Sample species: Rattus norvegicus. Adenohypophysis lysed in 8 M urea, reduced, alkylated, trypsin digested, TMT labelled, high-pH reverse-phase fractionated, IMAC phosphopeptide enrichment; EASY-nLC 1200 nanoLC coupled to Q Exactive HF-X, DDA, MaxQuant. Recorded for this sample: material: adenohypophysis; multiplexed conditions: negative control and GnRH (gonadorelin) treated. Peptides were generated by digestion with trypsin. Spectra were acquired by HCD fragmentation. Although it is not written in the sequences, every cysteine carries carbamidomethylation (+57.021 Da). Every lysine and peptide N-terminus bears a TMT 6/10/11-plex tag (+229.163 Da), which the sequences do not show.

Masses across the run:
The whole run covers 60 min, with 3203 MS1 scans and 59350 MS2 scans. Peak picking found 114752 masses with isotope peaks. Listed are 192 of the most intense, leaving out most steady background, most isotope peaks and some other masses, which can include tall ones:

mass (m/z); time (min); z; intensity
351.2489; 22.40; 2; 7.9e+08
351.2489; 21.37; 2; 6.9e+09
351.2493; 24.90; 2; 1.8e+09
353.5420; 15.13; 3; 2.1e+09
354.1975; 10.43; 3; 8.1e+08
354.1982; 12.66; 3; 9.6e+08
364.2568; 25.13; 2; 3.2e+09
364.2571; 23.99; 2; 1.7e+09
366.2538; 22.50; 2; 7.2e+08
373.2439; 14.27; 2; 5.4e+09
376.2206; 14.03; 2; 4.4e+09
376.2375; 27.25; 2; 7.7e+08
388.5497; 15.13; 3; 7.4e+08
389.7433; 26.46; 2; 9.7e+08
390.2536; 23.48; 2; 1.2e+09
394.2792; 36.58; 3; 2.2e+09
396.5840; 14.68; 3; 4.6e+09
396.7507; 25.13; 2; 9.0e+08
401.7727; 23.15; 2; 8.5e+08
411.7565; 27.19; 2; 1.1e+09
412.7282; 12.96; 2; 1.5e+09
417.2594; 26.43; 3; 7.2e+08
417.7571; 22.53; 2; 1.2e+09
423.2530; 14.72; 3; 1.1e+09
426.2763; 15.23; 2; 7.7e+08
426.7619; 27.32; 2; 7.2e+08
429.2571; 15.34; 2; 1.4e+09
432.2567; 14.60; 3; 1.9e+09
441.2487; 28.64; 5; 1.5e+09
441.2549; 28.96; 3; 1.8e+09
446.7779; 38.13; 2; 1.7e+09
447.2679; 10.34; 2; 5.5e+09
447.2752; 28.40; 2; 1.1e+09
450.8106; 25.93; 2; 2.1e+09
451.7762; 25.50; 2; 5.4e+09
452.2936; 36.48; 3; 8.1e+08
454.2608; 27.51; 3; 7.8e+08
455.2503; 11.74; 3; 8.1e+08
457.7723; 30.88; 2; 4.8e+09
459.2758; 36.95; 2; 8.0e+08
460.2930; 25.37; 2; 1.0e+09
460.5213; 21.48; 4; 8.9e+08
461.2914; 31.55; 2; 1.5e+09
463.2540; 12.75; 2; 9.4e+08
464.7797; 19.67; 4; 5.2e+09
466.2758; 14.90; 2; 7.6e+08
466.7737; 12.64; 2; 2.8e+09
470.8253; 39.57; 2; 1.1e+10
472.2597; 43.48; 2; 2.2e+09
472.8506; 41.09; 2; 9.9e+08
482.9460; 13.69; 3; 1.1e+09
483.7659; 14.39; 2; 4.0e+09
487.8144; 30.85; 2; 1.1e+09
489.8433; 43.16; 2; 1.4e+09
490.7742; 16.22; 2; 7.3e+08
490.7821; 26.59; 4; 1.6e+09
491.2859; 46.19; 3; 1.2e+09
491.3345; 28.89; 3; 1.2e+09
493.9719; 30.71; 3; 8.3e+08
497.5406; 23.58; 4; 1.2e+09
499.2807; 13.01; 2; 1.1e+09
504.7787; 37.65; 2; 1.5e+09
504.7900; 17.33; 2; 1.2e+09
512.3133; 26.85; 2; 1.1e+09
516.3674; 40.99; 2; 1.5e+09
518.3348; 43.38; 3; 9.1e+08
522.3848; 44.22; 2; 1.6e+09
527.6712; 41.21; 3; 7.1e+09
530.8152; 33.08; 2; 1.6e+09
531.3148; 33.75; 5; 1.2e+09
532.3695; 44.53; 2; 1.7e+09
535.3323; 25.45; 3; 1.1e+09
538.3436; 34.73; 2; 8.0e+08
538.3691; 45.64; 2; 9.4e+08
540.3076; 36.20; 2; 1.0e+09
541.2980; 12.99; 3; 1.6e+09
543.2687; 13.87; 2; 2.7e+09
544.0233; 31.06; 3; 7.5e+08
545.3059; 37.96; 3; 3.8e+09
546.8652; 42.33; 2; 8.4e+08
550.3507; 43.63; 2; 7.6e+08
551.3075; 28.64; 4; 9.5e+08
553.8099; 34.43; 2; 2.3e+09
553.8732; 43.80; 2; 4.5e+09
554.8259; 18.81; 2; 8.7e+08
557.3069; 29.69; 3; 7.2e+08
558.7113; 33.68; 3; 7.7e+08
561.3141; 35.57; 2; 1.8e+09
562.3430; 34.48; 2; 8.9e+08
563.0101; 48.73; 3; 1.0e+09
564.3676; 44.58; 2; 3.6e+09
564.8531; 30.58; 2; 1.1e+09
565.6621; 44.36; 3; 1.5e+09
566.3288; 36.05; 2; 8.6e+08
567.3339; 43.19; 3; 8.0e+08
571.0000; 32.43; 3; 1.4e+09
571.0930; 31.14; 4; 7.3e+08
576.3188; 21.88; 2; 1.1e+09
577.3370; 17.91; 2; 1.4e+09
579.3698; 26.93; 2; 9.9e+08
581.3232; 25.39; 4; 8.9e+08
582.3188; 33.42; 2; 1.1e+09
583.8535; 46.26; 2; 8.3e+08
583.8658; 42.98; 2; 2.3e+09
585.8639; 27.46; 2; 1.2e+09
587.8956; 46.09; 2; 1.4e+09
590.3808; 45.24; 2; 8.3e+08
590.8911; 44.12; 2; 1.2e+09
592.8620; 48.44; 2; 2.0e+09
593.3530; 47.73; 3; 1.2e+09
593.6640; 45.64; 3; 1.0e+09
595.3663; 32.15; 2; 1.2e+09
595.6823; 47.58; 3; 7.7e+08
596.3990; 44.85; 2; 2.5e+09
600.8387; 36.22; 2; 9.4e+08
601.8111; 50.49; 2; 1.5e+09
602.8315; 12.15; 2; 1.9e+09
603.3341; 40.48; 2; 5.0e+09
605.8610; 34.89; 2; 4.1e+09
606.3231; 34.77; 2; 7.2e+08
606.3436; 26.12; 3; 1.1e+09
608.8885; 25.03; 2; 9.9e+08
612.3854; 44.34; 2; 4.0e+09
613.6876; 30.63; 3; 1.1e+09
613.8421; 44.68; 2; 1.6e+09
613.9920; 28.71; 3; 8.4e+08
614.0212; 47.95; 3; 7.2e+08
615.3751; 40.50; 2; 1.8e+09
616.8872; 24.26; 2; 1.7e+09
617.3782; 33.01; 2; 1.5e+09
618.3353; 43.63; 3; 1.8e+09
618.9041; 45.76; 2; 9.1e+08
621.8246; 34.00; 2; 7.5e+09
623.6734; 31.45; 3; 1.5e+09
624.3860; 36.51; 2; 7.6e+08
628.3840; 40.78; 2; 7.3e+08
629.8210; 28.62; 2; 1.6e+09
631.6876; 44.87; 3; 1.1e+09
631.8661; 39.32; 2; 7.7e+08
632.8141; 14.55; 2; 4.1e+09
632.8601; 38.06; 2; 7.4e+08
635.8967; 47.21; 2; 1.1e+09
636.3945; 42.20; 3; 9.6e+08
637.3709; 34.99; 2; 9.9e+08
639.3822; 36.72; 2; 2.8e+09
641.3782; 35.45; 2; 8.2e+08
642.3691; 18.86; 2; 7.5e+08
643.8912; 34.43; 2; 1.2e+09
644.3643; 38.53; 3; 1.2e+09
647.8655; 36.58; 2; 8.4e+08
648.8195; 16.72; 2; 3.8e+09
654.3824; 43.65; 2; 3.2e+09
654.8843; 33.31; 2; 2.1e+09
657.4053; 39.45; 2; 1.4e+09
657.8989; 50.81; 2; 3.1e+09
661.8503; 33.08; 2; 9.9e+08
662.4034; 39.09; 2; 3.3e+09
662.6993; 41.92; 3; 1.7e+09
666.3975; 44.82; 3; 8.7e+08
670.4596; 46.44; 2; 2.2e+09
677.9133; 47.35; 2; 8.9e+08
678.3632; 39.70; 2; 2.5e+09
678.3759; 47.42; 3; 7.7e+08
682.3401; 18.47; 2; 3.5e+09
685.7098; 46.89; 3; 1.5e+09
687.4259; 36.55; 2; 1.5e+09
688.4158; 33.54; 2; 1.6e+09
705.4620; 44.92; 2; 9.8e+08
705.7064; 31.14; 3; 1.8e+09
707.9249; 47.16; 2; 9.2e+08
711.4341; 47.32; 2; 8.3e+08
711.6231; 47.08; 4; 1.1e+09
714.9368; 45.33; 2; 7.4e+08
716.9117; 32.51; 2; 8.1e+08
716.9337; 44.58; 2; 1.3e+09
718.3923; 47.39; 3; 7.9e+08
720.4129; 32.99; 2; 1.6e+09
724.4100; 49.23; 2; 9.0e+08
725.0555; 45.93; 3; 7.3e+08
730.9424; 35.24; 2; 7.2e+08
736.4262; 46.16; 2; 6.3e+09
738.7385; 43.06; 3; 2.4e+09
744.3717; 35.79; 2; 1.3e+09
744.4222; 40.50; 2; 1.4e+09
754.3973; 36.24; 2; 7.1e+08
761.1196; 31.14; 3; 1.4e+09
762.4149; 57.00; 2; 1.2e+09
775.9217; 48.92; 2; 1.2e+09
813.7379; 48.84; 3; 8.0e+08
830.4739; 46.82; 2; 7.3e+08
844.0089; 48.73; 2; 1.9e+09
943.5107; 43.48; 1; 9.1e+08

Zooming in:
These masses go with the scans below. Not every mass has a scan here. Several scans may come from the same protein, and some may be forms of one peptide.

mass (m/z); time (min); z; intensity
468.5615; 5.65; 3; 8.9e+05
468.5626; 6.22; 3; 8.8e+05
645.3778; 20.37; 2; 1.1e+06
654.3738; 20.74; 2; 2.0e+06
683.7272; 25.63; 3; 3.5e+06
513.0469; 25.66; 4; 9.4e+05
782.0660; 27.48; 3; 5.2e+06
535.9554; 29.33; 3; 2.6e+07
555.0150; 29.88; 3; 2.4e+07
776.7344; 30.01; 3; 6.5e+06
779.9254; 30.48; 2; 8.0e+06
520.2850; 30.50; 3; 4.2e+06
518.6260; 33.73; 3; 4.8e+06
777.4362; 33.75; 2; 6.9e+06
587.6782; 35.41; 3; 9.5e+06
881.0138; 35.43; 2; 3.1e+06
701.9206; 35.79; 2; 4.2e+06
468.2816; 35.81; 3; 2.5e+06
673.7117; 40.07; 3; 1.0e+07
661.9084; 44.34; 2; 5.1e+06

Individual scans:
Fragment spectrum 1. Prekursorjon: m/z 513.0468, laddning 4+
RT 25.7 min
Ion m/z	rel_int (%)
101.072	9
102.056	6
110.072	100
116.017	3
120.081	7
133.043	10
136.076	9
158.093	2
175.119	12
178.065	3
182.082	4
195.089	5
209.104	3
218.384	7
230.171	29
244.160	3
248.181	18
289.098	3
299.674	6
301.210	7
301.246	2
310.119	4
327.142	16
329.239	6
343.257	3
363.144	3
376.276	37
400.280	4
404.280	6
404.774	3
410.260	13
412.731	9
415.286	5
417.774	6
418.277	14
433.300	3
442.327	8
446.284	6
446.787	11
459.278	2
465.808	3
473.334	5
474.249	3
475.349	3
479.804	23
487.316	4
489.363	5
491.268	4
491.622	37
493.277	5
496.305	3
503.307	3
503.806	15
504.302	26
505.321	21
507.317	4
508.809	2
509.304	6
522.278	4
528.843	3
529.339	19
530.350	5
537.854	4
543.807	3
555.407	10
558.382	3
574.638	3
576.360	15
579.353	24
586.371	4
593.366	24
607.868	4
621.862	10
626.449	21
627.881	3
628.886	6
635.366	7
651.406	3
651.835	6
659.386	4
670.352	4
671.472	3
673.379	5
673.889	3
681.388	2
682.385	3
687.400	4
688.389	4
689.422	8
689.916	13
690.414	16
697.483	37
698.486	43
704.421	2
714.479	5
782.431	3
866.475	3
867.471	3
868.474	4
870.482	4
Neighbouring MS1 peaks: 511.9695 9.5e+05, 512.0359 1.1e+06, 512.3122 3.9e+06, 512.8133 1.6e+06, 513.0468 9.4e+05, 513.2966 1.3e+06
Candidates:
1. EKLEVQCQAEK, 0.99
Peak labels: 101.072 -> imm. Q, 102.056 -> imm. E, 133.043 -> imm. C(cam), 230.171 -> cleaved tag, 244.160 -> y2-H2O++, 376.276 -> y1+, 415.286 -> b3++, 479.804 -> b4++, 487.316 -> y2-H2O+, 505.321 -> y2+, 529.339 -> b5++, 576.360 -> y3+, 593.366 -> b6++, 673.379 -> b7++, 687.400 -> y4-NH3+, 704.421 -> y4+

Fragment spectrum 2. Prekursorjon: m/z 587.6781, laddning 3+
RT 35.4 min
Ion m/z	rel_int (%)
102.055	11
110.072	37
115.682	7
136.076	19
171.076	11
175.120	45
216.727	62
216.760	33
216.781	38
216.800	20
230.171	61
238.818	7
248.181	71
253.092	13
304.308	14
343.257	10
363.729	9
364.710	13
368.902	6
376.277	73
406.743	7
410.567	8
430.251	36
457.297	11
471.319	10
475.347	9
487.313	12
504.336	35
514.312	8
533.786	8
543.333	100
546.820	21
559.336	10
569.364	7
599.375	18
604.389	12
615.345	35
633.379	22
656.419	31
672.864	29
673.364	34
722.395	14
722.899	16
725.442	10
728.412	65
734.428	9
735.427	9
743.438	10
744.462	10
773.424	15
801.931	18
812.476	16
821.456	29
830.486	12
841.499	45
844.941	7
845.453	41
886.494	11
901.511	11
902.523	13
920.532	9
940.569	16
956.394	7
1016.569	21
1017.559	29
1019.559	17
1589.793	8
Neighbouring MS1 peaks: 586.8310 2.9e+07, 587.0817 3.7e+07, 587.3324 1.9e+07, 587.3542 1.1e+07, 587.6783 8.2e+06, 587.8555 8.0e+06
Candidates:
1. LQQELVSTEQK, 0.99
Peak labels: 102.055 -> imm. E, 230.171 -> cleaved tag, 343.257 -> b1+, 376.277 -> y1+, 471.319 -> b2+, 487.313 -> y2-NH3+, 504.336 -> y2+, 599.375 -> b3+, 633.379 -> y3+, 728.412 -> b4+, 734.428 -> y4+, 821.456 -> y5+, 841.499 -> b5+, 902.523 -> y6-H2O+, 920.532 -> y6+, 940.569 -> b6+

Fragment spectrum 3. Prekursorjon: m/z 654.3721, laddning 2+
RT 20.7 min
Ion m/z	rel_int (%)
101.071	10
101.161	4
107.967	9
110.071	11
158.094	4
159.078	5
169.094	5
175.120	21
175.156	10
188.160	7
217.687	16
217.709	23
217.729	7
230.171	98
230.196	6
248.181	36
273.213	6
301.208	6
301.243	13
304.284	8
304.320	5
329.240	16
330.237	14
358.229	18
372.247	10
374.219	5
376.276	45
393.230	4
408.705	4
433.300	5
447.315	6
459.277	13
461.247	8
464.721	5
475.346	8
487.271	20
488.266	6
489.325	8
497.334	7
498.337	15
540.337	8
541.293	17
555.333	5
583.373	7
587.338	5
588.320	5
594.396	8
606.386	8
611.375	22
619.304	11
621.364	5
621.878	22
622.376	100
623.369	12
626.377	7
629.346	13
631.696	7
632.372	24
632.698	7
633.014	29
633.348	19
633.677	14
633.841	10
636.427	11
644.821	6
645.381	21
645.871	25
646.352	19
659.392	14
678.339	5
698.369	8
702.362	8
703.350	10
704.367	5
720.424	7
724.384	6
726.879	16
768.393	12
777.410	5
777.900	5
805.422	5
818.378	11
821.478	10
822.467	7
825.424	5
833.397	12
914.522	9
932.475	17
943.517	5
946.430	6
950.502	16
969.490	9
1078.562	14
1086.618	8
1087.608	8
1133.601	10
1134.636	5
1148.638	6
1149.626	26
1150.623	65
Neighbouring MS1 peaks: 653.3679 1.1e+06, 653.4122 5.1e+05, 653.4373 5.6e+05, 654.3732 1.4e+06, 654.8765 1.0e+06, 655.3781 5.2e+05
Candidates:
1. QETNMVK, 0.99
Peak labels: 101.071 -> imm. Q, 230.171 -> cleaved tag, 330.237 -> a1+, 358.229 -> b1+, 376.276 -> y1+, 459.277 -> a2+, 475.346 -> y2+, 487.271 -> b2+, 588.320 -> b3+, 606.386 -> y3+, 645.871 -> precursor-NH3++, 702.362 -> b4+, 720.424 -> y4+, 821.478 -> y5+, 833.397 -> b5+, 932.475 -> b6+, 950.502 -> y6+

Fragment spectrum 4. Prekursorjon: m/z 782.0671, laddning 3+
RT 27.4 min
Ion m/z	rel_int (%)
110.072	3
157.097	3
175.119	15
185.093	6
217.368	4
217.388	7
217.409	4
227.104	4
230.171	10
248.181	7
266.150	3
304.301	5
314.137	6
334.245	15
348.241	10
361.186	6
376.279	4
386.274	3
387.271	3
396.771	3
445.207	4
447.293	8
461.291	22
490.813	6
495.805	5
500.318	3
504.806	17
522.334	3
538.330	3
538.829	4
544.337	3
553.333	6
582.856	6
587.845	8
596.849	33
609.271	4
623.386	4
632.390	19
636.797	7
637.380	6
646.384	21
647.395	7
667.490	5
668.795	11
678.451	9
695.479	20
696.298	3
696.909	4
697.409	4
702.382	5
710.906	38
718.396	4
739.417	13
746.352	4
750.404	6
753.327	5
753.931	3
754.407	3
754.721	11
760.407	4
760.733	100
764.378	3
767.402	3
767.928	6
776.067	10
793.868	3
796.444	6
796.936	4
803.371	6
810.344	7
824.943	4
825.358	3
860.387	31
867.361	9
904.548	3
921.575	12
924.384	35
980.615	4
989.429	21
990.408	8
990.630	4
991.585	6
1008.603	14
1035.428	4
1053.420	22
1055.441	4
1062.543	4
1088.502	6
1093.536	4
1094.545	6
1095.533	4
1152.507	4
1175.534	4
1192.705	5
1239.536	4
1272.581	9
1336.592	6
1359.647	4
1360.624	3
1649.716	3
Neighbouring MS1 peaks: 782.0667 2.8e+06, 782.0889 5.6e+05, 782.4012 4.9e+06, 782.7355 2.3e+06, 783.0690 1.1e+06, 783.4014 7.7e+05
Candidates:
1. RVPIPESPSVEGGGGSGTM[Oxidation]ER, 0.99
Peak labels: 157.097 -> internal SP-CO, 175.119 -> y1+, 185.093 -> internal SP, 227.104 -> internal PE, 230.171 -> cleaved tag, 314.137 -> internal PES, 348.241 -> b4++, 386.274 -> b1+, 396.771 -> b5++, 461.291 -> b6++, 495.805 -> b7-H2O++, 504.806 -> b7++, 544.337 -> b8-H2O++, 553.333 -> b8++, 587.845 -> b9-H2O++, 596.849 -> b9++, 609.271 -> y5+, 636.797 -> y14-CH4SO++, 637.380 -> b10-H2O++, 646.384 -> b10++, 668.795 -> y14++, 678.451 -> b4-NH3+, 695.479 -> b4+, 696.298 -> y6+, 702.382 -> b11-NH3++, 710.906 -> b11++, 739.417 -> b12++, 753.327 -> y7+, 760.733 -> precursor-CH4SO+++, 767.928 -> b13++, 776.067 -> precursor-H2O+++, 796.444 -> b14++, 803.371 -> y9-CH4SO+, 810.344 -> y8+, 824.943 -> b15++, 825.358 -> y17++, 860.387 -> y10-CH4SO+, 867.361 -> y9+, 904.548 -> b6-NH3+, 921.575 -> b6+, 924.384 -> y10+, 980.615 -> a7+, 989.429 -> y11-CH4SO+, 991.585 -> b7-NH3+, 1008.603 -> b7+, 1035.428 -> y11-H2O+, 1053.420 -> y11+, 1088.502 -> y12-CH4SO+, 1152.507 -> y12+, 1175.534 -> y13-CH4SO+, 1192.705 -> b9+, 1239.536 -> y13+, 1272.581 -> y14-CH4SO+, 1336.592 -> y14+, 1649.716 -> y17+

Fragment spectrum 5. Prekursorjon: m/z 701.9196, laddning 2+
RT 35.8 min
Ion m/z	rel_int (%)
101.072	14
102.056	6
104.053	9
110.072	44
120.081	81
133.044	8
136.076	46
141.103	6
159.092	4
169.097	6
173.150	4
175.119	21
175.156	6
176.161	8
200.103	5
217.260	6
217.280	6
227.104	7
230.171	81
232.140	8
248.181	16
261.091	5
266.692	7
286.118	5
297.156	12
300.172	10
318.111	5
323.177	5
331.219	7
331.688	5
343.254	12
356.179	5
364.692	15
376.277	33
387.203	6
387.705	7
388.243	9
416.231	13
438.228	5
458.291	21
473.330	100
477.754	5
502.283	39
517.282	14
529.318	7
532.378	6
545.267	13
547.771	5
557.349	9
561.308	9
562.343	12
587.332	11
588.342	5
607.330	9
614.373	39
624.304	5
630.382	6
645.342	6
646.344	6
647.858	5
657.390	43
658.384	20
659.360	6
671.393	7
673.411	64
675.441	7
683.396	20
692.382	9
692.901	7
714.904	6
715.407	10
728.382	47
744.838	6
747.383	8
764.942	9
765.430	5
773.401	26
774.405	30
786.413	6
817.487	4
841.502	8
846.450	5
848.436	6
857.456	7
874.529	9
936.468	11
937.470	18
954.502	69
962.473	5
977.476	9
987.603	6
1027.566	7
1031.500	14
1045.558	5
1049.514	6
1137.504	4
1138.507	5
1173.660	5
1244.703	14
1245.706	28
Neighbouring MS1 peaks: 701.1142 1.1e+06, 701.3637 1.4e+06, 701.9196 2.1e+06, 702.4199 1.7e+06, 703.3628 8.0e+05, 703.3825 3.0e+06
Candidates:
1. GELGAALGEK, 0.90
Peak labels: 102.056 -> imm. E, 230.171 -> cleaved tag, 376.277 -> y1+, 388.243 -> a2+, 416.231 -> b2+, 529.318 -> b3+, 562.343 -> y3+, 817.487 -> y6+, 841.502 -> b7+, 874.529 -> y7+, 987.603 -> y8+, 1027.566 -> b9+

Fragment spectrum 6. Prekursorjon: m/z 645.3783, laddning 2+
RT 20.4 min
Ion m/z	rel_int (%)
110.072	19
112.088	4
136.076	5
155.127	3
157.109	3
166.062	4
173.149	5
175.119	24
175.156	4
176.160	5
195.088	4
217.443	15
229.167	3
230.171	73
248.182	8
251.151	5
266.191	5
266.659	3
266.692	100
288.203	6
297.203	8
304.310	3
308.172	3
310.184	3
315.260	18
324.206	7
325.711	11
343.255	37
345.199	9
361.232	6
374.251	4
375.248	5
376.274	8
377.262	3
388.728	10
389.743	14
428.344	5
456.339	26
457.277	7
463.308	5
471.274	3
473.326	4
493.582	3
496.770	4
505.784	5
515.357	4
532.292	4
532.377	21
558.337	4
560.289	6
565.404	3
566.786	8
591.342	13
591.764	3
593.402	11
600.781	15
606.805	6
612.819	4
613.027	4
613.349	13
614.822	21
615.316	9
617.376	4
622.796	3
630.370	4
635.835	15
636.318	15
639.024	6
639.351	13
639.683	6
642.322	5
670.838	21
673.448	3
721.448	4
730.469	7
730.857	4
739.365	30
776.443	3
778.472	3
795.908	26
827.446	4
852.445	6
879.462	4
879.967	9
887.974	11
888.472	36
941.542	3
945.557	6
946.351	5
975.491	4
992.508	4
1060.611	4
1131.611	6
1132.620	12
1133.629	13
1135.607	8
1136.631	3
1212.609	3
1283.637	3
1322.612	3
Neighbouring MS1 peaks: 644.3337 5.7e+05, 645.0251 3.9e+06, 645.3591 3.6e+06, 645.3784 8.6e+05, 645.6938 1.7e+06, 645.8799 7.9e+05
Candidates:
1. DSQGPISK, 0.90
Peak labels: 230.171 -> cleaved tag, 345.199 -> b1+, 376.274 -> y1+, 463.308 -> y2+, 532.292 -> a3+, 560.289 -> b3+, 673.448 -> y4+, 730.469 -> y5+, 827.446 -> b6+, 945.557 -> y7+
Probably mixed in: IIHGAGYSEEDKR [z=3] - 175.119 -> y1+, 456.339 -> b2+, 532.377 -> y2+, 593.402 -> b3+, 776.443 -> y4+, 941.542 -> b7+, 1212.609 -> y8+, 1283.637 -> y9+

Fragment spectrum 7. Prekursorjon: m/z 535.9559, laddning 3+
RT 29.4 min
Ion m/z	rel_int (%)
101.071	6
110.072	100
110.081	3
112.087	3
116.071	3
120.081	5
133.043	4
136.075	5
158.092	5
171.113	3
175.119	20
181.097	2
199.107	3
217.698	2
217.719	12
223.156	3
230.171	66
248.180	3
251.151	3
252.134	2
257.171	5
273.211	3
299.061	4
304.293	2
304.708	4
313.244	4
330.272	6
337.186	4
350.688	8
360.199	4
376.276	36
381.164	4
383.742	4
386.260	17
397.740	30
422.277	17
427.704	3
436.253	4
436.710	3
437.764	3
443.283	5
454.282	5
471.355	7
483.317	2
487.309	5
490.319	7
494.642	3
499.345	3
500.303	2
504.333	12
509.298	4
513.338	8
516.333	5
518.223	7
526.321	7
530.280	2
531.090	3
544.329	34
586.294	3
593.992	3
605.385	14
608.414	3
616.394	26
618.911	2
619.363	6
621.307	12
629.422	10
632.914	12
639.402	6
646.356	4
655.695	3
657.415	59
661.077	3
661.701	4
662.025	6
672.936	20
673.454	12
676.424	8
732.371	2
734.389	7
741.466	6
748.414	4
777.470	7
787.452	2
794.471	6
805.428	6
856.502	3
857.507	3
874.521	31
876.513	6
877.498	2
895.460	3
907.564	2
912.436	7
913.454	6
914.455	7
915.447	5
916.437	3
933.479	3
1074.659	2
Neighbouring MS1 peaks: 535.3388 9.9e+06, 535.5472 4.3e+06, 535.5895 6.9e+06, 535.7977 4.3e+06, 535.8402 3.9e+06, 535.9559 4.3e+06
Candidates:
1. DFELAQCHK, 0.98
Peak labels: 101.071 -> imm. Q, 110.072 -> imm. H, 120.081 -> imm. F, 133.043 -> imm. C(cam), 230.171 -> cleaved tag, 257.171 -> y2++, 337.186 -> y3++, 376.276 -> y1+, 513.338 -> y2+, 530.280 -> precursor-NH3+++, 621.307 -> b3+, 734.389 -> b4+, 805.428 -> b5+, 933.479 -> b6+
Probably mixed in: GVGTLHLKPTATQK [z=4] - 386.260 -> b2+, 443.283 -> b3+, 504.333 -> y2+, 544.329 -> b4+, 605.385 -> y3+, 657.415 -> b5+, 777.470 -> y5+, 794.471 -> b6+, 874.521 -> y6+

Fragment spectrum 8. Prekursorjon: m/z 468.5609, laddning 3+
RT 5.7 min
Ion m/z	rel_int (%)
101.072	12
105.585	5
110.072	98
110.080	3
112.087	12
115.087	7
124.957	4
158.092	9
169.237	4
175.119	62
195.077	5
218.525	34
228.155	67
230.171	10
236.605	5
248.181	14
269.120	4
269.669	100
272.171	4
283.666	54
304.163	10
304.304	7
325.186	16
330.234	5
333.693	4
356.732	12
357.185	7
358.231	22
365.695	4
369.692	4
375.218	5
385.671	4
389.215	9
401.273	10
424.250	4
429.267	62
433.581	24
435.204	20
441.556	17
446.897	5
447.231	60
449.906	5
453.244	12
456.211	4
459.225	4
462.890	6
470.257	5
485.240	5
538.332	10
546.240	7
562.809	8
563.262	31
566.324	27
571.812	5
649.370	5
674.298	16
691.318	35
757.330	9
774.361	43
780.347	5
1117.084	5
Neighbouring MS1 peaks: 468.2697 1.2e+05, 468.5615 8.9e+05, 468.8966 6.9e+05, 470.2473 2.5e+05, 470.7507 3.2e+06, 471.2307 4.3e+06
Candidates:
1. QAHM[Oxidation]QQMER, 0.90
Peak labels: 101.072 -> imm. Q, 110.072 -> imm. H, 112.087 -> imm. R-NH3, 158.092 -> y1-NH3+, 175.119 -> y1+, 230.171 -> cleaved tag, 283.666 -> b3++, 304.163 -> y2+, 330.234 -> a1+, 357.185 -> b4++, 358.231 -> b1+, 401.273 -> a2+, 429.267 -> b2+, 435.204 -> y3+, 447.231 -> precursor-CH4SO+++, 462.890 -> precursor-NH3+++, 485.240 -> b6++, 538.332 -> a3+, 546.240 -> y4-NH3+, 563.262 -> y4+, 566.324 -> b3+, 674.298 -> y5-NH3+, 691.318 -> y5+, 774.361 -> y6-CH4SO+

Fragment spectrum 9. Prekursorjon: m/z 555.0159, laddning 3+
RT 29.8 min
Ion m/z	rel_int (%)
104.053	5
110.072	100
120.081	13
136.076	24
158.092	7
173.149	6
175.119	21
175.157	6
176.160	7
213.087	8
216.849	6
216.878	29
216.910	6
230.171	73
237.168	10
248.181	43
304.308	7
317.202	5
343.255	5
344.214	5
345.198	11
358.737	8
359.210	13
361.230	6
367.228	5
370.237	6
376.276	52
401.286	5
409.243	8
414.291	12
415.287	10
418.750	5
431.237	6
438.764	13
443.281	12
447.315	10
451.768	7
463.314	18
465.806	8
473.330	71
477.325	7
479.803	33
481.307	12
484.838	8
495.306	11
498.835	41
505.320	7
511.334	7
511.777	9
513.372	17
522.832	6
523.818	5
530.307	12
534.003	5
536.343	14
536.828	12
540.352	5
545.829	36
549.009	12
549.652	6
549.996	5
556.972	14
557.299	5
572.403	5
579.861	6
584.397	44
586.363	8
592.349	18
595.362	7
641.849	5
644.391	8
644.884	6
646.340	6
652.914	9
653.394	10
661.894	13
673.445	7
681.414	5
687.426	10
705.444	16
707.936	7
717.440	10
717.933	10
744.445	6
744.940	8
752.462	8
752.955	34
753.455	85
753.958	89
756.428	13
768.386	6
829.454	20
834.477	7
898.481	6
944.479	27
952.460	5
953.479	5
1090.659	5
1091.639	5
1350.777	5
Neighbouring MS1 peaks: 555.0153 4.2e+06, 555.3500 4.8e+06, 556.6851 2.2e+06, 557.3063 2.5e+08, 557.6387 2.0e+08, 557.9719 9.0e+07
Candidates:
1. EKLELSEK, 0.99
Peak labels: 230.171 -> cleaved tag, 344.214 -> y4-H2O++, 358.737 -> b2++, 359.210 -> b1+, 376.276 -> y1+, 415.287 -> b3++, 479.803 -> b4++, 505.320 -> y2+, 536.343 -> b5++, 549.009 -> precursor-H2O+++, 579.861 -> b6++, 592.349 -> y3+, 644.391 -> b7++, 652.914 -> y7++, 687.426 -> y4-H2O+, 705.444 -> y4+, 834.477 -> y5+

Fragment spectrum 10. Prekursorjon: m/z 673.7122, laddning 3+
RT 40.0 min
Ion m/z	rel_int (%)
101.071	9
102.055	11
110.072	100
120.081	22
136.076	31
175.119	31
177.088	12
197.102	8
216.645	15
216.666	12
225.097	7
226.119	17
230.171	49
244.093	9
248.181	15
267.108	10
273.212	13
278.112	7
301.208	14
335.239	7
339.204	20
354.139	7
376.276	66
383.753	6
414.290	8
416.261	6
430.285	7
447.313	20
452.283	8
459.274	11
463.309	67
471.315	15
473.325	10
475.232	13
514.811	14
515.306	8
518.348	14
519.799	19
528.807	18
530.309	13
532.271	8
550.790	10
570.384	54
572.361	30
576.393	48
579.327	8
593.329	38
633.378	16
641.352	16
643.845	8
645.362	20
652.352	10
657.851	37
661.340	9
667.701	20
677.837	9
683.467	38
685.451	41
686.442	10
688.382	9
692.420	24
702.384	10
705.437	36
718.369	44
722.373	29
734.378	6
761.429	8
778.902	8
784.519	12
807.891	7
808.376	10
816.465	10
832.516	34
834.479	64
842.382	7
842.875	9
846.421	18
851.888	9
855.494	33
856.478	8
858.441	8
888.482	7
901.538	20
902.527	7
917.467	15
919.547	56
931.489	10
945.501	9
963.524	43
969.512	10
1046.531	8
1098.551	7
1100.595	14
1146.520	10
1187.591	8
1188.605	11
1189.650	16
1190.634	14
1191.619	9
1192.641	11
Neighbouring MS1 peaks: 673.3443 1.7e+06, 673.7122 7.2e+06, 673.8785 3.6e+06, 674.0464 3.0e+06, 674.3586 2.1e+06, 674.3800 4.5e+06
Candidates:
1. TQLLFSHEEELSK, 0.99
Peak labels: 101.071 -> imm. Q, 102.055 -> imm. E, 110.072 -> imm. H, 120.081 -> imm. F, 197.102 -> internal SH-CO, 225.097 -> internal SH, 230.171 -> cleaved tag, 267.108 -> internal HE, 354.139 -> internal SHE, 376.276 -> y1+, 459.274 -> b2+, 463.309 -> y2+, 519.799 -> b7-H2O++, 528.807 -> b7++, 550.790 -> y7++, 572.361 -> b3+, 576.393 -> y3+, 593.329 -> b8++, 657.851 -> b9++, 667.701 -> precursor-H2O+++, 685.451 -> b4+, 705.437 -> y4+, 722.373 -> b10++, 816.465 -> y5-H2O+, 832.516 -> b5+, 834.479 -> y5+, 901.538 -> b6-H2O+, 902.527 -> b6-NH3+, 919.547 -> b6+, 945.501 -> y6-H2O+, 963.524 -> y6+
Probably mixed in: AIGVLTSGGDAQGMNAAVR [z=3] - 175.119 -> y1+, 414.290 -> b2+, 416.261 -> y4+, 471.315 -> b3+, 530.309 -> y5+, 570.384 -> b4+, 683.467 -> b5+, 718.369 -> y7+, 784.519 -> b6+, 846.421 -> y8+, 917.467 -> y9+

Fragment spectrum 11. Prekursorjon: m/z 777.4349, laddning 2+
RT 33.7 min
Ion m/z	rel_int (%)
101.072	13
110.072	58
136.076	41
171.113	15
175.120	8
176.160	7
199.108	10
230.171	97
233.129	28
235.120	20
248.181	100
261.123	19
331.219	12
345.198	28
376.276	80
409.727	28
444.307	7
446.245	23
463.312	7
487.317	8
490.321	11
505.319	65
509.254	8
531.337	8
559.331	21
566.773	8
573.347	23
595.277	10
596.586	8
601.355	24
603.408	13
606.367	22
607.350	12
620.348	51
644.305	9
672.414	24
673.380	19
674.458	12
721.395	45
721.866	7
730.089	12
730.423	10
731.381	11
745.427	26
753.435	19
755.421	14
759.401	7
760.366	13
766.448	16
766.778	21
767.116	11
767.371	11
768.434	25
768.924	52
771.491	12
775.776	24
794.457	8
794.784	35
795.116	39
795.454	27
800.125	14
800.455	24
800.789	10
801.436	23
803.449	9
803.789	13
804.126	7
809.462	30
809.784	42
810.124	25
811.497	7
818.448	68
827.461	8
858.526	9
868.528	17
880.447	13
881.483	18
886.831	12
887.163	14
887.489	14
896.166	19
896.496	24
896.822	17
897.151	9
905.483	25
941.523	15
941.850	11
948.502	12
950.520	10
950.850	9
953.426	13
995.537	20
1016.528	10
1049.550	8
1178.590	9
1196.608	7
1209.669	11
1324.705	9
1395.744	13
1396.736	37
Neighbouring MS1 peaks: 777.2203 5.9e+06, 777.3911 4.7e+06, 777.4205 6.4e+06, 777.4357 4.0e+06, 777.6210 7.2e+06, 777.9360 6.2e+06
Candidates:
1. DTINQFTEK, 0.99
Peak labels: 101.072 -> imm. Q, 230.171 -> cleaved tag, 345.198 -> b1+, 376.276 -> y1+, 446.245 -> b2+, 505.319 -> y2+, 531.337 -> a3+, 559.331 -> b3+, 606.367 -> y3+, 753.435 -> y4+, 768.434 -> precursor-H2O++, 768.924 -> precursor-NH3++, 801.436 -> b5+, 948.502 -> b6+, 995.537 -> y6+, 1049.550 -> b7+, 1178.590 -> b8+, 1209.669 -> y8+

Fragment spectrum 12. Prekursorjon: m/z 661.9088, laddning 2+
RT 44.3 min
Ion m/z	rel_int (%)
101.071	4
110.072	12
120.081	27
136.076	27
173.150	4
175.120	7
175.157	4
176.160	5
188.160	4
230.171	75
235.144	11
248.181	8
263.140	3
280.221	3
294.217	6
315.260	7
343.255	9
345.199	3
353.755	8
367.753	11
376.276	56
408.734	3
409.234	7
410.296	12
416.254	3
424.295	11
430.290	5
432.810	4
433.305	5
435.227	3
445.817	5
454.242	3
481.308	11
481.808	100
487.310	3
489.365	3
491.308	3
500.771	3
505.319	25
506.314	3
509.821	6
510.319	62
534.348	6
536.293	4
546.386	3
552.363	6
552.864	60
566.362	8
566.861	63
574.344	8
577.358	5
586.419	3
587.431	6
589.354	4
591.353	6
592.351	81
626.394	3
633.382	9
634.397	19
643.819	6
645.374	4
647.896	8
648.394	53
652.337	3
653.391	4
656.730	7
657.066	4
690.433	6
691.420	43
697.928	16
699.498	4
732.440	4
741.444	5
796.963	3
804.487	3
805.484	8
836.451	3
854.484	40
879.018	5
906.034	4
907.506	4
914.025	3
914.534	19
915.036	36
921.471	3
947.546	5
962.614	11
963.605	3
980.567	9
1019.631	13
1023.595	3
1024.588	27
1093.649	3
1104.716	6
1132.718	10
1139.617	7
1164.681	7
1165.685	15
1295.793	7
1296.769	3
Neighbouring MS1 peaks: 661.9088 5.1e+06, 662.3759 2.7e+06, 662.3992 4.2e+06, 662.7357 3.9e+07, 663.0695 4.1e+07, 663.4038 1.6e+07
Candidates:
1. ISFLQEK, 0.85
2. ISFIQEK, 0.05
Peak labels, taking the likeliest candidate: 101.071 -> imm. Q, 120.081 -> imm. F, 230.171 -> cleaved tag, 315.260 -> a1+, 343.255 -> b1+, 376.276 -> y1+, 430.290 -> b2+, 487.310 -> y2-H2O+, 505.319 -> y2+, 577.358 -> b3+, 633.382 -> y3+, 653.391 -> precursor-NH3++, 690.433 -> b4+, 947.546 -> b6+, 980.567 -> y6+
Probably mixed in: KFLDGIYVSEK [z=3] - 592.351 -> y3+, 691.420 -> y4+, 854.484 -> y5+, 962.614 -> b4+, 1019.631 -> b5+, 1024.588 -> y7+, 1132.718 -> b6+, 1139.617 -> y8+, 1295.793 -> b7+

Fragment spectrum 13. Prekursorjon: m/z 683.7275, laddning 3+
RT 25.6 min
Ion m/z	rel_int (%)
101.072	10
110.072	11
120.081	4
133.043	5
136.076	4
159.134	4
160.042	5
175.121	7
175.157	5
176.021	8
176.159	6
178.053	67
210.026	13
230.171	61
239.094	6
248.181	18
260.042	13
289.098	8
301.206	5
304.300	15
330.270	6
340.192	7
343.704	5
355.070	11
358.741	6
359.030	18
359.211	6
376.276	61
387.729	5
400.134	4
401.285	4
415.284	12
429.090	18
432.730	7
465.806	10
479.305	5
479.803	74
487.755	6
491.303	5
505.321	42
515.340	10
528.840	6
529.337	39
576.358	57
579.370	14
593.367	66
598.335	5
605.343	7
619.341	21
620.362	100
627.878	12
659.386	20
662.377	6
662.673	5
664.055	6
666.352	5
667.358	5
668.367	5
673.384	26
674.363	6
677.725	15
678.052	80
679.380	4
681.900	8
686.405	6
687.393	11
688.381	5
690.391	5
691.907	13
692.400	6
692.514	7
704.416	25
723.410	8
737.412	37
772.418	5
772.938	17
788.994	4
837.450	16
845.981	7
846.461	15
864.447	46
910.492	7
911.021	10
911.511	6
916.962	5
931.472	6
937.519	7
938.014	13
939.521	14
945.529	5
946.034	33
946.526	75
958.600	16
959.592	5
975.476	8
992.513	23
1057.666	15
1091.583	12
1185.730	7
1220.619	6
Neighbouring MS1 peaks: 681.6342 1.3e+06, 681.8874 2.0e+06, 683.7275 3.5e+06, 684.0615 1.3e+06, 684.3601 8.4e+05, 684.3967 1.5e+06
Same neutral mass as scan 1, in a different charge state and at about the same time. Recurring here: that scan's b4++, b5++, b6++, b7++, y1+, y2+, y3+ and y4+.
Candidates:
1. EKLEVQCQAEK, 0.99
Peak labels: 101.072 -> imm. Q, 133.043 -> imm. C(cam), 230.171 -> cleaved tag, 289.098 -> internal QC, 343.704 -> y4-H2O++, 358.741 -> b2++, 359.211 -> b1+, 376.276 -> y1+, 415.284 -> b3++, 432.730 -> y5++, 479.803 -> b4++, 487.755 -> y6-H2O++, 505.321 -> y2+, 529.337 -> b5++, 576.358 -> y3+, 593.367 -> b6++, 667.358 -> y9++, 673.384 -> b7++, 677.725 -> precursor-H2O+++, 678.052 -> precursor-NH3+++, 686.405 -> y4-H2O+, 687.393 -> y4-NH3+, 704.416 -> y4+, 737.412 -> b8++, 772.938 -> b9++, 837.450 -> b10++, 845.981 -> y10++, 864.447 -> y5+, 958.600 -> b4+, 975.476 -> y6-NH3+, 992.513 -> y6+, 1057.666 -> b5+, 1091.583 -> y7+, 1185.730 -> b6+, 1220.619 -> y8+

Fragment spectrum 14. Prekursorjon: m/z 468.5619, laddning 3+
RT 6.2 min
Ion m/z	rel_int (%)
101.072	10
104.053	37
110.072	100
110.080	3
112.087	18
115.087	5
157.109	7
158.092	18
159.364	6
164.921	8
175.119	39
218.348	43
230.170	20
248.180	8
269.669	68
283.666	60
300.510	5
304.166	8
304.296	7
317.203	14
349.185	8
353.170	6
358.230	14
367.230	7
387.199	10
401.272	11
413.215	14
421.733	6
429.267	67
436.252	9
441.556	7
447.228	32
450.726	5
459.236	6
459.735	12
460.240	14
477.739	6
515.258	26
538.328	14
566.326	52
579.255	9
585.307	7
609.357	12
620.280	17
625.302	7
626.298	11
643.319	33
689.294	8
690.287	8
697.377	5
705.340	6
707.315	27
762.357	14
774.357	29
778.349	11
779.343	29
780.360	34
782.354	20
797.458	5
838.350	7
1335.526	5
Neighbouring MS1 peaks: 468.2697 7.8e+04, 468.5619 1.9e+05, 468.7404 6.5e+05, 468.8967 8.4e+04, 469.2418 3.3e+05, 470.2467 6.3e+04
The same precursor as scan 8. A modification may sit on another residue here, which would move the fragments between the two sites. The peaks in common include that scan's b1+, b2+, b3+, b3++, y1+ and y2+.
Candidates:
1. QAHMQQM[Oxidation]ER, 0.99
Peak labels: 101.072 -> imm. Q, 104.053 -> imm. M, 110.072 -> imm. H, 112.087 -> imm. R-NH3, 157.109 -> y1-H2O+, 158.092 -> y1-NH3+, 175.119 -> y1+, 230.170 -> cleaved tag, 283.666 -> b3++, 304.166 -> y2+, 349.185 -> b4++, 358.230 -> b1+, 387.199 -> y3-CH4SO+, 401.272 -> a2+, 413.215 -> b5++, 429.267 -> b2+, 447.228 -> precursor-CH4SO+++, 515.258 -> y4-CH4SO+, 538.328 -> a3+, 566.326 -> b3+, 579.255 -> y4+, 643.319 -> y5-CH4SO+, 690.287 -> y5-NH3+, 707.315 -> y5+, 774.357 -> y6-CH4SO+, 838.350 -> y6+

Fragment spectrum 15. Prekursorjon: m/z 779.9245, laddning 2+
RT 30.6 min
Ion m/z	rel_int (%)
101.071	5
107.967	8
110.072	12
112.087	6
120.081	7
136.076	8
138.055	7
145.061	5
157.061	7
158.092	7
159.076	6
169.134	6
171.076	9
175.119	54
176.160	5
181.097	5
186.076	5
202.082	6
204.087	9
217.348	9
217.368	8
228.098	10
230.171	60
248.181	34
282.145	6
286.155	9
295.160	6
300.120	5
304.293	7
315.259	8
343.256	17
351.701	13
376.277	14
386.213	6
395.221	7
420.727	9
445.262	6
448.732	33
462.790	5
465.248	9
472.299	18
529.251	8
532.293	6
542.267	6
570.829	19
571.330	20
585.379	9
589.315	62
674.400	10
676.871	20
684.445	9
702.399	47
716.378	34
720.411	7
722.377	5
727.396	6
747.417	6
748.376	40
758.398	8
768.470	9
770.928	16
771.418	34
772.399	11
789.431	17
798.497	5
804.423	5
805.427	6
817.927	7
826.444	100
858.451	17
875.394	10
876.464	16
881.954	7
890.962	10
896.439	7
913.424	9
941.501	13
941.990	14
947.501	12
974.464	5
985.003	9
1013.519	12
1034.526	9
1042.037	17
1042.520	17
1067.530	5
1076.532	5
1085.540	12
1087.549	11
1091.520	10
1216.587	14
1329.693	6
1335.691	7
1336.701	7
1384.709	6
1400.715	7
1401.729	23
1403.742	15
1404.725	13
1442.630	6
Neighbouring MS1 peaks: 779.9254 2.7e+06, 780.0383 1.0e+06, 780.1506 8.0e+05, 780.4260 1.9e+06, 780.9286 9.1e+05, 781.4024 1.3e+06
Candidates:
1. LELVNSQQNER, 0.99
Peak labels: 101.071 -> imm. Q, 112.087 -> imm. R-NH3, 158.092 -> y1-NH3+, 175.119 -> y1+, 230.171 -> cleaved tag, 286.155 -> y2-H2O+, 315.259 -> a1+, 343.256 -> b1+, 472.299 -> b2+, 585.379 -> b3+, 684.445 -> b4+, 770.928 -> precursor-H2O++, 771.418 -> precursor-NH3++, 798.497 -> b5+, 875.394 -> y7+, 974.464 -> y8+, 1087.549 -> y9+, 1216.587 -> y10+, 1384.709 -> b10+
Probably mixed in: TNSGISSASGGSTEPTTPDSERPAQALLR [z=4] - 445.262 -> b2+, 532.293 -> b3+, 589.315 -> b4+, 702.399 -> b5+, 768.470 -> y7+, 789.431 -> b6+, 876.464 -> b7+, 947.501 -> b8+, 1034.526 -> b9+

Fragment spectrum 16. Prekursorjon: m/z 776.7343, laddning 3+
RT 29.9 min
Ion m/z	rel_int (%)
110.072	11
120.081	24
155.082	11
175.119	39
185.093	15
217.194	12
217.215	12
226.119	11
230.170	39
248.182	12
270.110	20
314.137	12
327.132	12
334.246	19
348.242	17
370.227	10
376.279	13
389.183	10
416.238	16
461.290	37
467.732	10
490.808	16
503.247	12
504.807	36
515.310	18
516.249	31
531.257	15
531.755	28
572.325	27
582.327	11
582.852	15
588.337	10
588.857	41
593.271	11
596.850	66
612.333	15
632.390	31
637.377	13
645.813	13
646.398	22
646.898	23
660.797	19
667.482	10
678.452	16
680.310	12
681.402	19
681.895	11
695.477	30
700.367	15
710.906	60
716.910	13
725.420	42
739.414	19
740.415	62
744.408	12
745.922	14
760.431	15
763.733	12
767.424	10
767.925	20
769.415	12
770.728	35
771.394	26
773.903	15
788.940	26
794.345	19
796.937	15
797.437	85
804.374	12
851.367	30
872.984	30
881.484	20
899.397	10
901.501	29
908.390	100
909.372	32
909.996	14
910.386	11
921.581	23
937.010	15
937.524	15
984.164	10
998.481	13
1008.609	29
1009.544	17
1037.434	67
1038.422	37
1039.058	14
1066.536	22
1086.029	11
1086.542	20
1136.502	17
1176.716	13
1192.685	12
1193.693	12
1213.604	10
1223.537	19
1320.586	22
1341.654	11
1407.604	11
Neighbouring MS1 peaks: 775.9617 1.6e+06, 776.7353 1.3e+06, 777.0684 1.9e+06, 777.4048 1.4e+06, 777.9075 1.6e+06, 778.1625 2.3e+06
Against scan 4, the neutral mass is about 16.00 Da lighter. The peaks in common include scan 4's b7+, b7++, b9+, b9++, b11++, b12++, b13++ and y1+. Moved by the same mass: that scan's y5+ to 593.271, y6+ to 680.310, y8+ to 794.345, y9+ to 851.367, y10+ to 908.390.
Candidates:
1. RVPIPESPSVEGGGGSGTMER, 0.99
Peak labels: 175.119 -> y1+, 230.170 -> cleaved tag, 314.137 -> internal PES, 348.242 -> b4++, 461.290 -> b6++, 504.807 -> b7++, 588.337 -> b9-NH3++, 593.271 -> y5+, 596.850 -> b9++, 637.377 -> b10-H2O++, 660.797 -> y14++, 667.482 -> a4+, 678.452 -> b4-NH3+, 680.310 -> y6+, 695.477 -> b4+, 710.906 -> b11++, 739.414 -> b12++, 767.925 -> b13++, 770.728 -> precursor-H2O+++, 794.345 -> y8+, 851.367 -> y9+, 908.390 -> y10+, 921.581 -> b6+, 1008.609 -> b7+, 1037.434 -> y11+, 1136.502 -> y12+, 1192.685 -> b9+, 1193.693 -> b9+ iso1, 1223.537 -> y13+, 1320.586 -> y14+

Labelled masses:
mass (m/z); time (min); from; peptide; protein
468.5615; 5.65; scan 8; QAHM[Oxidation]QQMER; Akap9
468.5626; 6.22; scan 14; QAHMQQM[Oxidation]ER; Akap9
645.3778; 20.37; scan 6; DSQGPISK; Akap9
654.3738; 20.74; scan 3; QETNMVK; Akap9
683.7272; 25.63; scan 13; EKLEVQCQAEK; Akap9
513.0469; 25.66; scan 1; EKLEVQCQAEK; Akap9
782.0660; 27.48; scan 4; RVPIPESPSVEGGGGSGTM[Oxidation]ER; Akap9
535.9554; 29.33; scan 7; DFELAQCHK; Akap9
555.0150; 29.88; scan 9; EKLELSEK; Akap9
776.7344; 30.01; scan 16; RVPIPESPSVEGGGGSGTMER; Akap9
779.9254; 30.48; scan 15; LELVNSQQNER; Akap9
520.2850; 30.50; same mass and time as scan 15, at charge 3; LELVNSQQNER; Akap9
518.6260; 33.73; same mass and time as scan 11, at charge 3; DTINQFTEK; Akap9
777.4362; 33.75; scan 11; DTINQFTEK; Akap9
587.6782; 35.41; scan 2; LQQELVSTEQK; Akap9
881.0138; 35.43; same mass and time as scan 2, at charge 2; LQQELVSTEQK; Akap9
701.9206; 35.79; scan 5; GELGAALGEK; Akap9
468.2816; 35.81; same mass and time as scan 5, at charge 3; GELGAALGEK; Akap9
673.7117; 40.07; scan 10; TQLLFSHEEELSK; Akap9
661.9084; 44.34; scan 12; ISFLQEK; Akap9

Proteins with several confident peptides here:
- Scans 1, 2, 3, 4, 5, 6, 7, 8, 9, 10, 11, 12, 13, 14, 15 and 16: 13 peptides of A-kinase anchoring protein 9 (Akap9, A0A0G2K548). These scans cover residues 278-284, 358-368, 494-503, 607-619, 926-933, 1005-1012, 1378-1384, 1563-1571, 1969-1979, 2324-2334, 2469-2477, 2715-2735 and 2770-2778 of its 3847 residues.